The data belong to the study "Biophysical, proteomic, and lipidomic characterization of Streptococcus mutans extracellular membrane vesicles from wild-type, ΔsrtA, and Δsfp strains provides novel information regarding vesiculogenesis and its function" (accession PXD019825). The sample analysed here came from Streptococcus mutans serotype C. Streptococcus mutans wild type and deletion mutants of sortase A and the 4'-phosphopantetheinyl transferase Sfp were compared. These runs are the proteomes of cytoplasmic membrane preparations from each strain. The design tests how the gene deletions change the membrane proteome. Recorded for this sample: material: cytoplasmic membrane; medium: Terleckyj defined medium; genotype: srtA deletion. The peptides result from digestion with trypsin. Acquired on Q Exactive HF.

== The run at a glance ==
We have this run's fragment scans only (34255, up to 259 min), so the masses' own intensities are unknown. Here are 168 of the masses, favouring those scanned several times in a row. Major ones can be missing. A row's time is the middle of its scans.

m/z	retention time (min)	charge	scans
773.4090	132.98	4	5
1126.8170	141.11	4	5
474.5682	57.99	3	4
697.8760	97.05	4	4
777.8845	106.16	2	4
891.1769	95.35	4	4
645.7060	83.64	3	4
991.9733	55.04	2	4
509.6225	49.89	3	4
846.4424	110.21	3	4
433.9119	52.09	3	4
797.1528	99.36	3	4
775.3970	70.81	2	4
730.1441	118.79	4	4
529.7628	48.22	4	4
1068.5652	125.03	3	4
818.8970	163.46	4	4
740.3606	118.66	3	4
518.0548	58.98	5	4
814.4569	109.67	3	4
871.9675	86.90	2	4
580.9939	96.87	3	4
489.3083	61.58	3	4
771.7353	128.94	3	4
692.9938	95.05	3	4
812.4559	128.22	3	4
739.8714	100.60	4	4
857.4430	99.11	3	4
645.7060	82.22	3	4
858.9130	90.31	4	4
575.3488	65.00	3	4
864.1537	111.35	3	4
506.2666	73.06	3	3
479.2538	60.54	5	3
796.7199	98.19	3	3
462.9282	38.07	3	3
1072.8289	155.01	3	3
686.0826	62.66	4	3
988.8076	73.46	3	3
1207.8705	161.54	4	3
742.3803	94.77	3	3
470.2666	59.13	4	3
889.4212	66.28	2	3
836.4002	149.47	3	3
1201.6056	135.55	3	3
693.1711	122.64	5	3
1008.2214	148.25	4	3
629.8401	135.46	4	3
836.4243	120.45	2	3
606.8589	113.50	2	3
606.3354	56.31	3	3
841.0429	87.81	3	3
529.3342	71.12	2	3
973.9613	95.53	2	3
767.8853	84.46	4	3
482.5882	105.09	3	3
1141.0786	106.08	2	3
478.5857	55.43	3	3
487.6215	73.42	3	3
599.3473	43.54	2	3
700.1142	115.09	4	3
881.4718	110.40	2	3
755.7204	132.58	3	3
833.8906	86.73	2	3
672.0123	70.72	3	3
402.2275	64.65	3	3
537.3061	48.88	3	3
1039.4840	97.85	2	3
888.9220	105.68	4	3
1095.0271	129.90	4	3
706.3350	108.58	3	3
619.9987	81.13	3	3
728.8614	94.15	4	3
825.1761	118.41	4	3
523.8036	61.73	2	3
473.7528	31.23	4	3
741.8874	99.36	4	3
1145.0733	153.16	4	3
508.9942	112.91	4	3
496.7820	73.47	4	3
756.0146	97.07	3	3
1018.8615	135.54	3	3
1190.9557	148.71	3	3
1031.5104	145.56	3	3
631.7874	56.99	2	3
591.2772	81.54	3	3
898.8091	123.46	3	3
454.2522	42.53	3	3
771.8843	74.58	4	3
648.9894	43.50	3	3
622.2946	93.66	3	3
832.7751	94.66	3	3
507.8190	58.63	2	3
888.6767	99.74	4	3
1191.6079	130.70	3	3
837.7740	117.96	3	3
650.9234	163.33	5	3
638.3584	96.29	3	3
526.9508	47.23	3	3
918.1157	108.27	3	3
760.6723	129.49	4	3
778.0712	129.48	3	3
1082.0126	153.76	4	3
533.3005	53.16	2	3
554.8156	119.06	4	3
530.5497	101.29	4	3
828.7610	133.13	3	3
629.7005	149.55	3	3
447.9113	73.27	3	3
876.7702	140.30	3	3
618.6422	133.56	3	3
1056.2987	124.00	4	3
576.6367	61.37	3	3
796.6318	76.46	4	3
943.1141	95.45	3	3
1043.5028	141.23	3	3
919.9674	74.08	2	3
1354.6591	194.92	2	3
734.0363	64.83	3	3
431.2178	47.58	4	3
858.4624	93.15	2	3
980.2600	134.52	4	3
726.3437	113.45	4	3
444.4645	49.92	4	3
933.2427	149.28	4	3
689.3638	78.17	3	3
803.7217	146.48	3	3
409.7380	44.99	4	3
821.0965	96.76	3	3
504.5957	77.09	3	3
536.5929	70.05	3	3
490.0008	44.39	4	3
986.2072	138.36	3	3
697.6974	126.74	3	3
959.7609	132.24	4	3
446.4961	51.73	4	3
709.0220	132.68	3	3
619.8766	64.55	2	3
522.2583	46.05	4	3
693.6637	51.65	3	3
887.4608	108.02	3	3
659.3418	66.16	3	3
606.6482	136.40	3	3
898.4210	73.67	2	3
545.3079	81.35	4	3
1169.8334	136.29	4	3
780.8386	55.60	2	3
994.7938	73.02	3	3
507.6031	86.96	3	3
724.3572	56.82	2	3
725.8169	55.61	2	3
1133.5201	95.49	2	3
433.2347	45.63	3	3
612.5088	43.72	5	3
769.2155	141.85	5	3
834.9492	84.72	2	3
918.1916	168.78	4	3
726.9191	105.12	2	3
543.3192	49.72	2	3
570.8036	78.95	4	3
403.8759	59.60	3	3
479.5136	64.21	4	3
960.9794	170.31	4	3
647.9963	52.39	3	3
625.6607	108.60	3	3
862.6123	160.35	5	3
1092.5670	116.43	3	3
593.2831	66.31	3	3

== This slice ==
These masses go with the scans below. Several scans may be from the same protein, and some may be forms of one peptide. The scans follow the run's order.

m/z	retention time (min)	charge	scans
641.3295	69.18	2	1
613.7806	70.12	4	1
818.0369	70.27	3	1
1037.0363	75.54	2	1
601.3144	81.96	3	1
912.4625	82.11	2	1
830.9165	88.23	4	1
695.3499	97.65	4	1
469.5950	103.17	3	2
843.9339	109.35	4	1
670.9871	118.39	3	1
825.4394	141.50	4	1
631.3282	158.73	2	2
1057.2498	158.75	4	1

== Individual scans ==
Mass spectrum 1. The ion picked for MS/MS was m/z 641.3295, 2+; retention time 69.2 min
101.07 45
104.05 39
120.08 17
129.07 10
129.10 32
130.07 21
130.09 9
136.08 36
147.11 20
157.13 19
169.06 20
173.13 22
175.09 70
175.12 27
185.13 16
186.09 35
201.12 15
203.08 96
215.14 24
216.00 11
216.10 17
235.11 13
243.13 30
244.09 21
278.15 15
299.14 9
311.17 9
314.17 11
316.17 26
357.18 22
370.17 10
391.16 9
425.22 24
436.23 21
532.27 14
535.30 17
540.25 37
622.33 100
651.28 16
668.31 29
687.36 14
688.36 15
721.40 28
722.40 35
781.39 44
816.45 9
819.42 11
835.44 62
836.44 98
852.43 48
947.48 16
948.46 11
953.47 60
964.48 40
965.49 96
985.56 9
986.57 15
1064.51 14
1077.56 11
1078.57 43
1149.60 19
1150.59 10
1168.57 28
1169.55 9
ID: ISQTALQDFMK (prob. 99%)
Protein: Ribonuclease R (rnr, A0AAX1K3B3)
Explained peaks: 953.47 -> y8+, 852.43 -> y7+, 101.07 -> Imm-Q, 781.39 -> y6+, 104.05 -> Imm-M, 540.25 -> y4+, 129.10 -> y1-H2O+, 668.31 -> y5+, 1168.57 -> y10+, 425.22 -> y3+, 173.13 -> a2+, 357.18 -> LQD internal, 147.11 -> y1+, 120.08 -> Imm-F, 651.28 -> y5-NH3+, 201.12 -> b2+, 278.15 -> y2+, 1064.51 -> y9-NH3+, 532.27 -> y9-H2O++, 130.09 -> y1-NH3+, 311.17 -> b3-H2O+, 391.16 -> QDF internal

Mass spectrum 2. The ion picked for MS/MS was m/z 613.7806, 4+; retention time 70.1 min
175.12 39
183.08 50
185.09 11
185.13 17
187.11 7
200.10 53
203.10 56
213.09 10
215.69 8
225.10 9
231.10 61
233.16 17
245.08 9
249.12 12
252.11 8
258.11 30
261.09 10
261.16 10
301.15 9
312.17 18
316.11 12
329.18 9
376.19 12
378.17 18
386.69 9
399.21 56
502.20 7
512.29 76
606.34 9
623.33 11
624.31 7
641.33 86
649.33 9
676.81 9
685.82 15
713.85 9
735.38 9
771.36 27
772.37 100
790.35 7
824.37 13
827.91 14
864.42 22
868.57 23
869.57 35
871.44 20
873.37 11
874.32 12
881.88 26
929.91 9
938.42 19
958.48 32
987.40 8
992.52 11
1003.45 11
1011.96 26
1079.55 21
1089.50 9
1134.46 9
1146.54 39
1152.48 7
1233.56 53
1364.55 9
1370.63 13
ID: AQTEFLDYNHSGMSVMELSHR (prob. 99%)
Protein: Phosphoserine aminotransferase (serC, Q8DSV3)
Explained peaks: 772.37 -> y6+, 641.33 -> y5+, 512.29 -> y4+, 231.10 -> TE internal, 203.10 -> TE-CO internal, 399.21 -> y3+, 200.10 -> b2+, 1233.56 -> y11+, 183.08 -> b2-NH3+, 175.12 -> y1+, 1146.54 -> y10+, 958.48 -> y8+, 881.88 -> y15++, 1011.96 -> y17++, 871.44 -> y7+, 938.42 -> y16++, 312.17 -> y2+, 378.17 -> TEF internal, 233.16 -> FL-CO internal, 685.82 -> y12++, 1370.63 -> y12+, 824.37 -> y14++, 376.19 -> FLD internal, 1003.45 -> y17-NH3++, 623.33 -> y5-H2O+, 873.37 -> y15-NH3++, 213.09 -> TE-H2O internal, 261.09 -> ME internal, 261.16 -> FL internal, 301.15 -> b3+, 676.81 -> y12-H2O++, 225.10 -> HS internal, 929.91 -> y16-NH3++, 386.69 -> y6++, 252.11 -> NH internal, 187.11 -> SV internal, 624.31 -> y5-NH3+, 502.20 -> YNHS internal

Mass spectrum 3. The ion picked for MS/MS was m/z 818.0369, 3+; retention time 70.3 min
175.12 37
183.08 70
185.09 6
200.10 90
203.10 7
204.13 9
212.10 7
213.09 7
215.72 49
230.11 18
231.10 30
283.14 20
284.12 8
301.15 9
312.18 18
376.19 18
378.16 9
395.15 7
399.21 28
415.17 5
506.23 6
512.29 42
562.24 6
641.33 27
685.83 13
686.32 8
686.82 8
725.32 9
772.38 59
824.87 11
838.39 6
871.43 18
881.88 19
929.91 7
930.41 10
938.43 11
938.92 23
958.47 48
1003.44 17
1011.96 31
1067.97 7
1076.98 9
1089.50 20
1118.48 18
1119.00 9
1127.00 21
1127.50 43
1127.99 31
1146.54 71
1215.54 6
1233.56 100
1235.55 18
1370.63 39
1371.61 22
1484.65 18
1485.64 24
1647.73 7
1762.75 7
The same neutral mass as scan 2, at another charge and at about the same time. Recurring here: that scan's y7+, y8+, y10+, y11+, y12+, y15++, y16++ and y17++.
ID: AQTEFLDYNHSGMSVMELSHR (prob. 99%)
Protein: Phosphoserine aminotransferase (serC, Q8DSV3)
Explained peaks: 1233.56 -> y11+, 200.10 -> b2+, 1146.54 -> y10+, 183.08 -> b2-NH3+, 772.38 -> y6+, 958.47 -> y8+, 1127.50 -> y19++ isotope, 512.29 -> y4+, 1370.63 -> y12+, 175.12 -> y1+, 1011.96 -> y17++, 231.10 -> TE internal, 399.21 -> y3+, 641.33 -> y5+, 1127.00 -> y19++, 1089.50 -> y9+, 283.14 -> b3-H2O+, 881.88 -> y15++, 1118.48 -> y19-NH3++, 230.11 -> QT internal, 871.43 -> y7+, 312.18 -> y2+, 1484.65 -> y13+, 376.19 -> FLD internal, 1003.44 -> y17-NH3++, 938.43 -> y16++, 930.41 -> y16-NH3++ isotope, 378.16 -> TEF internal, 301.15 -> b3+, 284.12 -> b3-NH3+, 203.10 -> TE-CO internal, 1647.73 -> y14+, 1067.97 -> y18-NH3++, 213.09 -> TE-H2O internal, 929.91 -> y16-NH3++, 1762.75 -> y15+, 212.10 -> QT-H2O internal, 415.17 -> YNH internal

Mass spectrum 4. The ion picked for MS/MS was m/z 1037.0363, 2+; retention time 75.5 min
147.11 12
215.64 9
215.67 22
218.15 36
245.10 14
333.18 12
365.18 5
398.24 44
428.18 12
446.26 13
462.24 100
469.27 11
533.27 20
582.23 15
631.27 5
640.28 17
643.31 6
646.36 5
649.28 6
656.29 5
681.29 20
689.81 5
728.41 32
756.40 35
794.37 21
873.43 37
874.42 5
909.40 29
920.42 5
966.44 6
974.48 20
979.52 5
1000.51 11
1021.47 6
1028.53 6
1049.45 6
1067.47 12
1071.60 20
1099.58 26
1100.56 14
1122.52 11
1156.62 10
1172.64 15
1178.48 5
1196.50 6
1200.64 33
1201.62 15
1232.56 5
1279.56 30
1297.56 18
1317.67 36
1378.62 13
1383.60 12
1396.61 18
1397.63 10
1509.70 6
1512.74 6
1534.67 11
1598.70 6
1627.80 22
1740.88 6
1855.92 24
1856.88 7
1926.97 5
ID: DRSVANIPFVTPSQDLDAK (prob. 99%)
Protein: Phosphoserine aminotransferase (serC, Q8DSV3)
Explained peaks: 398.24 -> VANI internal, 873.43 -> y8+, 218.15 -> y2+, 1317.67 -> y12+, 756.40 -> b7+, 1200.64 -> b11+, 1099.58 -> b10+, 1855.92 -> b17+, 1627.80 -> b15+, 974.48 -> y9+, 1172.64 -> a11+, 446.26 -> y4+, 147.11 -> y1+, 428.18 -> PSQD internal, 333.18 -> y3+, 1000.51 -> b9+, 1740.88 -> b16+, 1028.53 -> precursor-NH3++, 643.31 -> b6+, 656.29 -> PSQDLD internal, 1926.97 -> b18+, 979.52 -> y18++

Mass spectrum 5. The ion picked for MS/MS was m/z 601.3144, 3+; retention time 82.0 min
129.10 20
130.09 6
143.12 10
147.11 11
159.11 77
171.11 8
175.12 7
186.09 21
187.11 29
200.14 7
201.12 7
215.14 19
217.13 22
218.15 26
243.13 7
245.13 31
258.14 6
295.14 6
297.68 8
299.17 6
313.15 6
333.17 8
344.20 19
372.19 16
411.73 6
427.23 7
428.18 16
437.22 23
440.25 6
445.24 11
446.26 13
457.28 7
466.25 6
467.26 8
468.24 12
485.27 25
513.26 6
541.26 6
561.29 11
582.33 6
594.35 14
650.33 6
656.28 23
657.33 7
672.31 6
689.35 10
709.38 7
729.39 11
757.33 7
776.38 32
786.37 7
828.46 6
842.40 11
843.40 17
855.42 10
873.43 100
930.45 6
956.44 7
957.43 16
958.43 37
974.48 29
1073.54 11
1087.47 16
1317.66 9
Relative to scan 4, the neutral mass is about 271.14 Da lighter. Recurring here: scan 4's y1+, y2+, y3+, y4+, y8+, y9+ and y12+. Shifted by that mass: that scan's b6+ to 372.19 (b4+ here), b7+ to 485.27 (b5+ here), b9+ to 729.39 (b7+ here), b10+ to 828.46 (b8+ here).
ID: SVANIPFVTPSQDLDAK (prob. 99%)
Protein: Phosphoserine aminotransferase (serC, Q8DSV3)
Explained peaks: 873.43 -> y8+, 159.11 -> a2+, 776.38 -> y7+, 245.13 -> PF internal, 974.48 -> y9+, 187.11 -> b2+, 218.15 -> y2+, 485.27 -> b5+, 437.22 -> y8++, 217.13 -> PF-CO internal, 186.09 -> AN internal, 129.10 -> y1-H2O+, 344.20 -> PFV internal, 372.19 -> b4+, 428.18 -> PSQD internal, 446.26 -> y4+, 468.24 -> b5-NH3+, 1073.54 -> y10+, 561.29 -> y5+, 445.24 -> PFVT internal, 729.39 -> b7+, 147.11 -> y1+, 143.12 -> VA-CO internal, 689.35 -> y6+, 855.42 -> y8-H2O+, 1317.66 -> y12+, 467.26 -> b5-H2O+, 171.11 -> VA internal, 333.17 -> y3+, 200.14 -> y2-H2O+, 457.28 -> a5+, 201.12 -> y2-NH3+, 130.09 -> y1-NH3+, 258.14 -> b3+, 650.33 -> y12-H2O++, 828.46 -> b8+, 299.17 -> ANI internal, 582.33 -> b6+, 295.14 -> PSQ-H2O internal, 541.26 -> PSQDL internal, 313.15 -> PSQ internal, 672.31 -> y6-NH3+

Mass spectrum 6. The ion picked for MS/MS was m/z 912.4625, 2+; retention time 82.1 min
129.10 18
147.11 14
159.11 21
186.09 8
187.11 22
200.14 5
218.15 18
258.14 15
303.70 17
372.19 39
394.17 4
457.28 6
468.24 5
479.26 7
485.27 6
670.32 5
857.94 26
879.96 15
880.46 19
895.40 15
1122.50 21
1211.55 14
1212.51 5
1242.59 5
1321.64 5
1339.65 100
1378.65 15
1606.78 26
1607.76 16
Relative to scan 5, this peptide measures about 21.99 Da heavier. The peaks in common include scan 5's b2+, b3+, b4+, b5+, y1+ and y2+. Shifted by that mass: scan 5's y8+ to 895.40, y12+ to 1339.65.
ID: SVANIPFVTPSQDLDAK + a sodium ion in place of a proton (+21.982 Da) (site open) (prob. 90%)
Protein: Phosphoserine aminotransferase (serC, Q8DSV3)
Explained peaks: 1339.65 -> y12+, 372.19 -> b4+, 1606.78 -> b15+, 187.11 -> b2+, 159.11 -> a2+, 218.15 -> y2+, 129.10 -> y1-H2O+, 258.14 -> b3+, 1378.65 -> b13+, 895.40 -> y8+, 147.11 -> y1+, 186.09 -> AN internal, 457.28 -> a5+, 485.27 -> b5+, 1321.64 -> y12-H2O+, 1242.59 -> y11+, 200.14 -> y2-H2O+, 670.32 -> y12++, 468.24 -> b5-NH3+

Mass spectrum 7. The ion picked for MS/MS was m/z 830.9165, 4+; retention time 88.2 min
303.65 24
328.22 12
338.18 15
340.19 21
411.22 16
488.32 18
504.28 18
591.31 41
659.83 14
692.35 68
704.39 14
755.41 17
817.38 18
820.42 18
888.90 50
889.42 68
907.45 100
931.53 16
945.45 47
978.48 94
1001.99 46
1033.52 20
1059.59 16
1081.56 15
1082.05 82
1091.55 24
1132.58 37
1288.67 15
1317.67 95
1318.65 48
ID: EYDKANSEKVEHFAQIIPEIASQTSSLER as its M+1 isotope (prob. 90%)
Protein: Ribonuclease R (rnr, A0AAX1K3B3)
Explained peaks: 907.45 -> y8+, 1317.67 -> y12+, 978.48 -> y9+, 889.42 -> y8-H2O+, 692.35 -> y6+, 888.90 -> b15++, 945.45 -> b16++, 1001.99 -> b17++, 591.31 -> y5+, 1091.55 -> y10+, 340.19 -> IPE internal, 504.28 -> y4+, 820.42 -> y7+, 411.22 -> PEIA internal

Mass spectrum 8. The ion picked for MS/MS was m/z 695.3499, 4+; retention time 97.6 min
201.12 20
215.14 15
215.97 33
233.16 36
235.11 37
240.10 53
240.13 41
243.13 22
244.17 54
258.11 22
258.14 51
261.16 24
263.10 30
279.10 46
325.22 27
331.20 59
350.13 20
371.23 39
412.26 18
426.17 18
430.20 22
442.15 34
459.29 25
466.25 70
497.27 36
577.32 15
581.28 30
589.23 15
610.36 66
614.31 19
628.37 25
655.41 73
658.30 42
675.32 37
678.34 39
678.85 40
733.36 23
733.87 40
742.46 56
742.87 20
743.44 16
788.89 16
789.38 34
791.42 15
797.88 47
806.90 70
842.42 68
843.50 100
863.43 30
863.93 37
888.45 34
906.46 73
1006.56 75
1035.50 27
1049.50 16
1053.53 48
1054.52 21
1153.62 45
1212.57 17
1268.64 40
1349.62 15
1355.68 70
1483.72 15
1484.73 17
ID: EKSGLLYDFIEQSDFYTSPVKSPK (prob. 99%)
Protein: Phosphoserine aminotransferase (serC, Q8DSV3)
Explained peaks: 843.50 -> y8+, 1006.56 -> y9+, 906.46 -> b8+, 655.41 -> y6+, 806.90 -> y14++, 1355.68 -> y12+, 610.36 -> b6-H2O+, 331.20 -> y3+, 244.17 -> y2+, 240.10 -> EQ-H2O internal, 258.14 -> b2+, 1053.53 -> b9+, 797.88 -> y14-H2O++, 279.10 -> YD internal, 1153.62 -> y10+, 240.13 -> b2-H2O+, 678.85 -> y12++ isotope, 733.87 -> y13-NH3++, 1268.64 -> y11+, 678.34 -> y12++, 235.11 -> DF-CO internal, 863.93 -> y15++ isotope, 497.27 -> b5-H2O+, 888.45 -> b8-H2O+, 263.10 -> DF internal, 863.43 -> y15++, 1035.50 -> b9-H2O+, 325.22 -> PVK internal, 628.37 -> b6+, 459.29 -> y4+, 733.36 -> y13-H2O++, 258.11 -> EQ internal, 243.13 -> IE internal, 350.13 -> SDF internal, 426.17 -> YDF internal, 412.26 -> SPVK internal, 1484.73 -> y13+ isotope, 577.32 -> y10++, 791.42 -> b7+, 215.14 -> IE-CO internal, 1483.72 -> y13+

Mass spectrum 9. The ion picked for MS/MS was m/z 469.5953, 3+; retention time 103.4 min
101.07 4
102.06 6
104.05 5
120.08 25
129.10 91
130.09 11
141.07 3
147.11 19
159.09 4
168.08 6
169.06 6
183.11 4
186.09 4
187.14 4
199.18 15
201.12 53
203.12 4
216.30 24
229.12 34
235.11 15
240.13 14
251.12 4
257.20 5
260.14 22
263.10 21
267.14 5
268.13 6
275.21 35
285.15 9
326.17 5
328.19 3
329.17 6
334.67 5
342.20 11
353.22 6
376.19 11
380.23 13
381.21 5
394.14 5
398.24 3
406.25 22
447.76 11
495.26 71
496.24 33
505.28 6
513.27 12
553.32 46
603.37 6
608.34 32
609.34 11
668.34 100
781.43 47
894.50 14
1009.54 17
ID: QGVLDLIDFMKK (prob. 99%)
Protein: Phosphoserine aminotransferase (serC, Q8DSV3)
Explained peaks: 668.34 -> y5+, 129.10 -> y1-H2O+, 495.26 -> b5-H2O+, 201.12 -> LD-CO internal, 781.43 -> y6+, 553.32 -> y4+, 275.21 -> y2+, 229.12 -> LD internal, 496.24 -> b5-NH3+, 608.34 -> b6-H2O+, 120.08 -> Imm-F, 406.25 -> y3+, 260.14 -> MK internal, 263.10 -> DF internal, 147.11 -> y1+, 1009.54 -> y8+, 235.11 -> DF-CO internal, 894.50 -> y7+, 380.23 -> b4-H2O+, 513.27 -> b5+, 130.09 -> y1-NH3+, 447.76 -> y7++, 376.19 -> IDF internal, 342.20 -> LDL internal, 285.15 -> b3+, 505.28 -> y8++, 168.08 -> b2-H2O+, 268.13 -> b3-NH3+, 169.06 -> b2-NH3+, 267.14 -> b3-H2O+, 257.20 -> y2-H2O+, 104.05 -> Imm-M, 394.14 -> DFM internal, 334.67 -> y5++, 381.21 -> b4-NH3+, 101.07 -> a1+, 186.09 -> b2+, 398.24 -> b4+, 328.19 -> VLD internal

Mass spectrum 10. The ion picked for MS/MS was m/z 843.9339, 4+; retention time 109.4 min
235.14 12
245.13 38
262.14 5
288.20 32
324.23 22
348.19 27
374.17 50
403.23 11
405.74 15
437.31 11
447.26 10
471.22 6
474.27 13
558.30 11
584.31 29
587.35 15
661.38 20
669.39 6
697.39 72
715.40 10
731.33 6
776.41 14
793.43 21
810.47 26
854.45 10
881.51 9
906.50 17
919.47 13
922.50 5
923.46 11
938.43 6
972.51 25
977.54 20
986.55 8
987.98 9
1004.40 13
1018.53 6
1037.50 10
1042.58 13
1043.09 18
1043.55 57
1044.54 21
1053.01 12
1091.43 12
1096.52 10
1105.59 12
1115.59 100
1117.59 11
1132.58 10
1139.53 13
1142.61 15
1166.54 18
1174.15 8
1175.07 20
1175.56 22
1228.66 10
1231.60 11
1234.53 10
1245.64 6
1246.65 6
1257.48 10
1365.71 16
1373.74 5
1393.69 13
ID: TIPFEPILLASSEETTYDHIPEIDSAKIDK (prob. 90%)
Protein: Phosphoserine aminotransferase (serC, Q8DSV3)
Explained peaks: 1115.59 -> y10+, 697.39 -> PFEPIL internal, 374.17 -> PFE internal, 584.31 -> PFEPI internal, 324.23 -> PIL internal, 661.38 -> y6+, 1175.07 -> y21++, 1166.54 -> y21-NH3++, 1365.71 -> y12+, 776.41 -> y7+, 1139.53 -> y20++, 437.31 -> PILL internal, 1231.60 -> y22++, 923.46 -> y16++, 558.30 -> y10++, 1228.66 -> y11+, 987.98 -> y17++, 471.22 -> PFEP internal, 1018.53 -> y9+, 262.14 -> y2+
Further peaks fit a co-eluting peptide: EHFPEVQAVEMEGAAIAQAAYAAK (3+, m/z 844.41): 906.50 -> y9+, 938.43 -> b8+, 977.54 -> y10+, 1037.50 -> b9+

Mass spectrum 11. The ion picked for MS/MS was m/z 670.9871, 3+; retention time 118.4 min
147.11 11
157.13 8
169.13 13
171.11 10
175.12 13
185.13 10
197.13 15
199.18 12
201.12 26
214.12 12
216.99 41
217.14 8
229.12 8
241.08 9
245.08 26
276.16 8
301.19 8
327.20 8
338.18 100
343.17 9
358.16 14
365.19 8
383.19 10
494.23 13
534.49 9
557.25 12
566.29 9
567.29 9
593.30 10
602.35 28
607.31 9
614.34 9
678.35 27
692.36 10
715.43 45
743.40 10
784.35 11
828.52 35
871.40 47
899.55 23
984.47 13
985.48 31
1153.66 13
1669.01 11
ID: EDLLN[Deamidated]DEPVLSSMLDYR as its M+1 isotope (prob. 50%); EDLLNDEPVLSSMLDYR as its M+2 isotope (prob. 40%)
Protein: Phosphoserine aminotransferase (serC, Q8DSV3)
Explained peaks, assuming the first: 338.18 -> y2+, 871.40 -> y7+, 245.08 -> b2+, 358.16 -> b3+, 984.47 -> y8+, 175.12 -> y1+, 784.35 -> y6+, 566.29 -> y4+

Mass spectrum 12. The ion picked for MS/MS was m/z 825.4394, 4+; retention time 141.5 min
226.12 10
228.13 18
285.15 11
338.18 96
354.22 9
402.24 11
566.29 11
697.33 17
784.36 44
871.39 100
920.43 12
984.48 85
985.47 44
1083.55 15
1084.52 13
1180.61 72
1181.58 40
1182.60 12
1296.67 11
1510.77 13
ID: NIGPAGVTIVIVREDLLNDEPVLSSMLDYR (prob. 90%)
Protein: Phosphoserine aminotransferase (serC, Q8DSV3)
Explained peaks: 871.39 -> y7+, 338.18 -> y2+, 984.48 -> y8+, 1180.61 -> y10+, 784.36 -> y6+, 228.13 -> b2+, 697.33 -> y5+, 1083.55 -> y9+, 285.15 -> b3+, 566.29 -> y4+, 226.12 -> GPA internal

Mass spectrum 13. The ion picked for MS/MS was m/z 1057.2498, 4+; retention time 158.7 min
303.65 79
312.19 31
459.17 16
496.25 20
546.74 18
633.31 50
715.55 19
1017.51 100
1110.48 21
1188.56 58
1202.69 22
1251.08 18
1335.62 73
ID: MIYFDNAATTPLTSTVINAMTDTMTSVFGNPSSIHTYGR (prob. 60%)
Protein: cysteine desulfurase (IGS65_002990, A0AAX1K4N9), if the peptide is right
Explained peaks: 1017.51 -> y9+, 1188.56 -> y11+, 633.31 -> y5+, 312.19 -> TPL internal, 1110.48 -> b10-H2O+, 496.25 -> y4+

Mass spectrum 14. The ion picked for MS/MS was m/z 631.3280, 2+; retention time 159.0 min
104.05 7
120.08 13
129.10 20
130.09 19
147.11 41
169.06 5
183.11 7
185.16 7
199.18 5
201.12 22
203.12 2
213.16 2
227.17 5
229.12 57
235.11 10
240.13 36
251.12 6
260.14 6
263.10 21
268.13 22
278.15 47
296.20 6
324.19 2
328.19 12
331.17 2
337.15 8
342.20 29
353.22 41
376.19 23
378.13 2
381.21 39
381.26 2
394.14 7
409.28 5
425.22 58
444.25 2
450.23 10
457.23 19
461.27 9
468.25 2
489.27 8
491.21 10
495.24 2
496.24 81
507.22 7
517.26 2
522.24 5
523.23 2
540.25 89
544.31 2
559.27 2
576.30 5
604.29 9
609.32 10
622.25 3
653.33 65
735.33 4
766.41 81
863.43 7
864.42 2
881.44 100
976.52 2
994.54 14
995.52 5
ID: [Gln->pyro-Glu]-QGVLDLIDFMK (prob. 99%)
Protein: Phosphoserine aminotransferase (serC, Q8DSV3)
Explained peaks: 881.44 -> y7+, 540.25 -> y4+, 496.24 -> b5+, 766.41 -> y6+, 653.33 -> y5+, 425.22 -> y3+, 229.12 -> LD internal, 278.15 -> y2+, 147.11 -> y1+, 353.22 -> a4+, 381.21 -> b4+, 240.13 -> a3+, 342.20 -> LDL internal, 376.19 -> IDF internal, 268.13 -> b3+, 201.12 -> LD-CO internal, 263.10 -> DF internal, 129.10 -> y1-H2O+, 130.09 -> y1-NH3+, 457.23 -> DLID internal, 120.08 -> Imm-F, 328.19 -> VLD internal, 609.32 -> b6+, 235.11 -> DF-CO internal, 489.27 -> LIDF internal, 863.43 -> y7-H2O+, 507.22 -> IDFM internal, 104.05 -> Imm-M, 185.16 -> VL-CO internal, 394.14 -> DFM internal, 260.14 -> y2-H2O+, 199.18 -> LI-CO internal, 227.17 -> LI internal, 522.24 -> y4-H2O+, 169.06 -> b2+, 213.16 -> VL internal, 468.25 -> a5+, 523.23 -> y4-NH3+, 976.52 -> y8-H2O+

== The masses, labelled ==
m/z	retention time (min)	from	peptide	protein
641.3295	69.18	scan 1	ISQTALQDFMK	rnr
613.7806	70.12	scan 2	AQTEFLDYNHSGMSVMELSHR	serC
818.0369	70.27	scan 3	AQTEFLDYNHSGMSVMELSHR	serC
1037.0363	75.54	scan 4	DRSVANIPFVTPSQDLDAK	serC
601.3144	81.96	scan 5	SVANIPFVTPSQDLDAK	serC
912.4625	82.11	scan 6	SVANIPFVTPSQDLDAK plus a sodium ion in place of a proton (+21.982 Da), site not determined	serC
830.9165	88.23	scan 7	EYDKANSEKVEHFAQIIPEIASQTSSLER as its M+1 isotope	rnr
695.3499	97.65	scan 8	EKSGLLYDFIEQSDFYTSPVKSPK	serC
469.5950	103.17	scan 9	QGVLDLIDFMKK	serC
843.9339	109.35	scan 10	TIPFEPILLASSEETTYDHIPEIDSAKIDK	serC
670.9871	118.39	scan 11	EDLLN[Deamidated]DEPVLSSMLDYR as its M+1 isotope (uncertain)	serC
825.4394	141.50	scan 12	NIGPAGVTIVIVREDLLNDEPVLSSMLDYR	serC
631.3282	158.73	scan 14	[Gln->pyro-Glu]-QGVLDLIDFMK	serC
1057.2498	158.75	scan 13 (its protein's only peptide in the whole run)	MIYFDNAATTPLTSTVINAMTDTMTSVFGNPSSIHTYGR (uncertain)	cysteine desulfurase (A0AAX1K4N9), if the peptide is right (rests on one peptide)

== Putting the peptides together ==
- Scans 1 and 7: 2 peptides of Ribonuclease R (rnr, A0AAX1K3B3). These scans cover residues 507-517 and 577-605 of its 778 residues.
- Scans 2, 3, 4, 5, 6, 8, 9, 10, 11, 12 and 14: 9 peptides of Phosphoserine aminotransferase (serC, Q8DSV3). These scans cover residues 21-41, 114-143, 200-229, 271-313 and 346-357 of its 363 residues.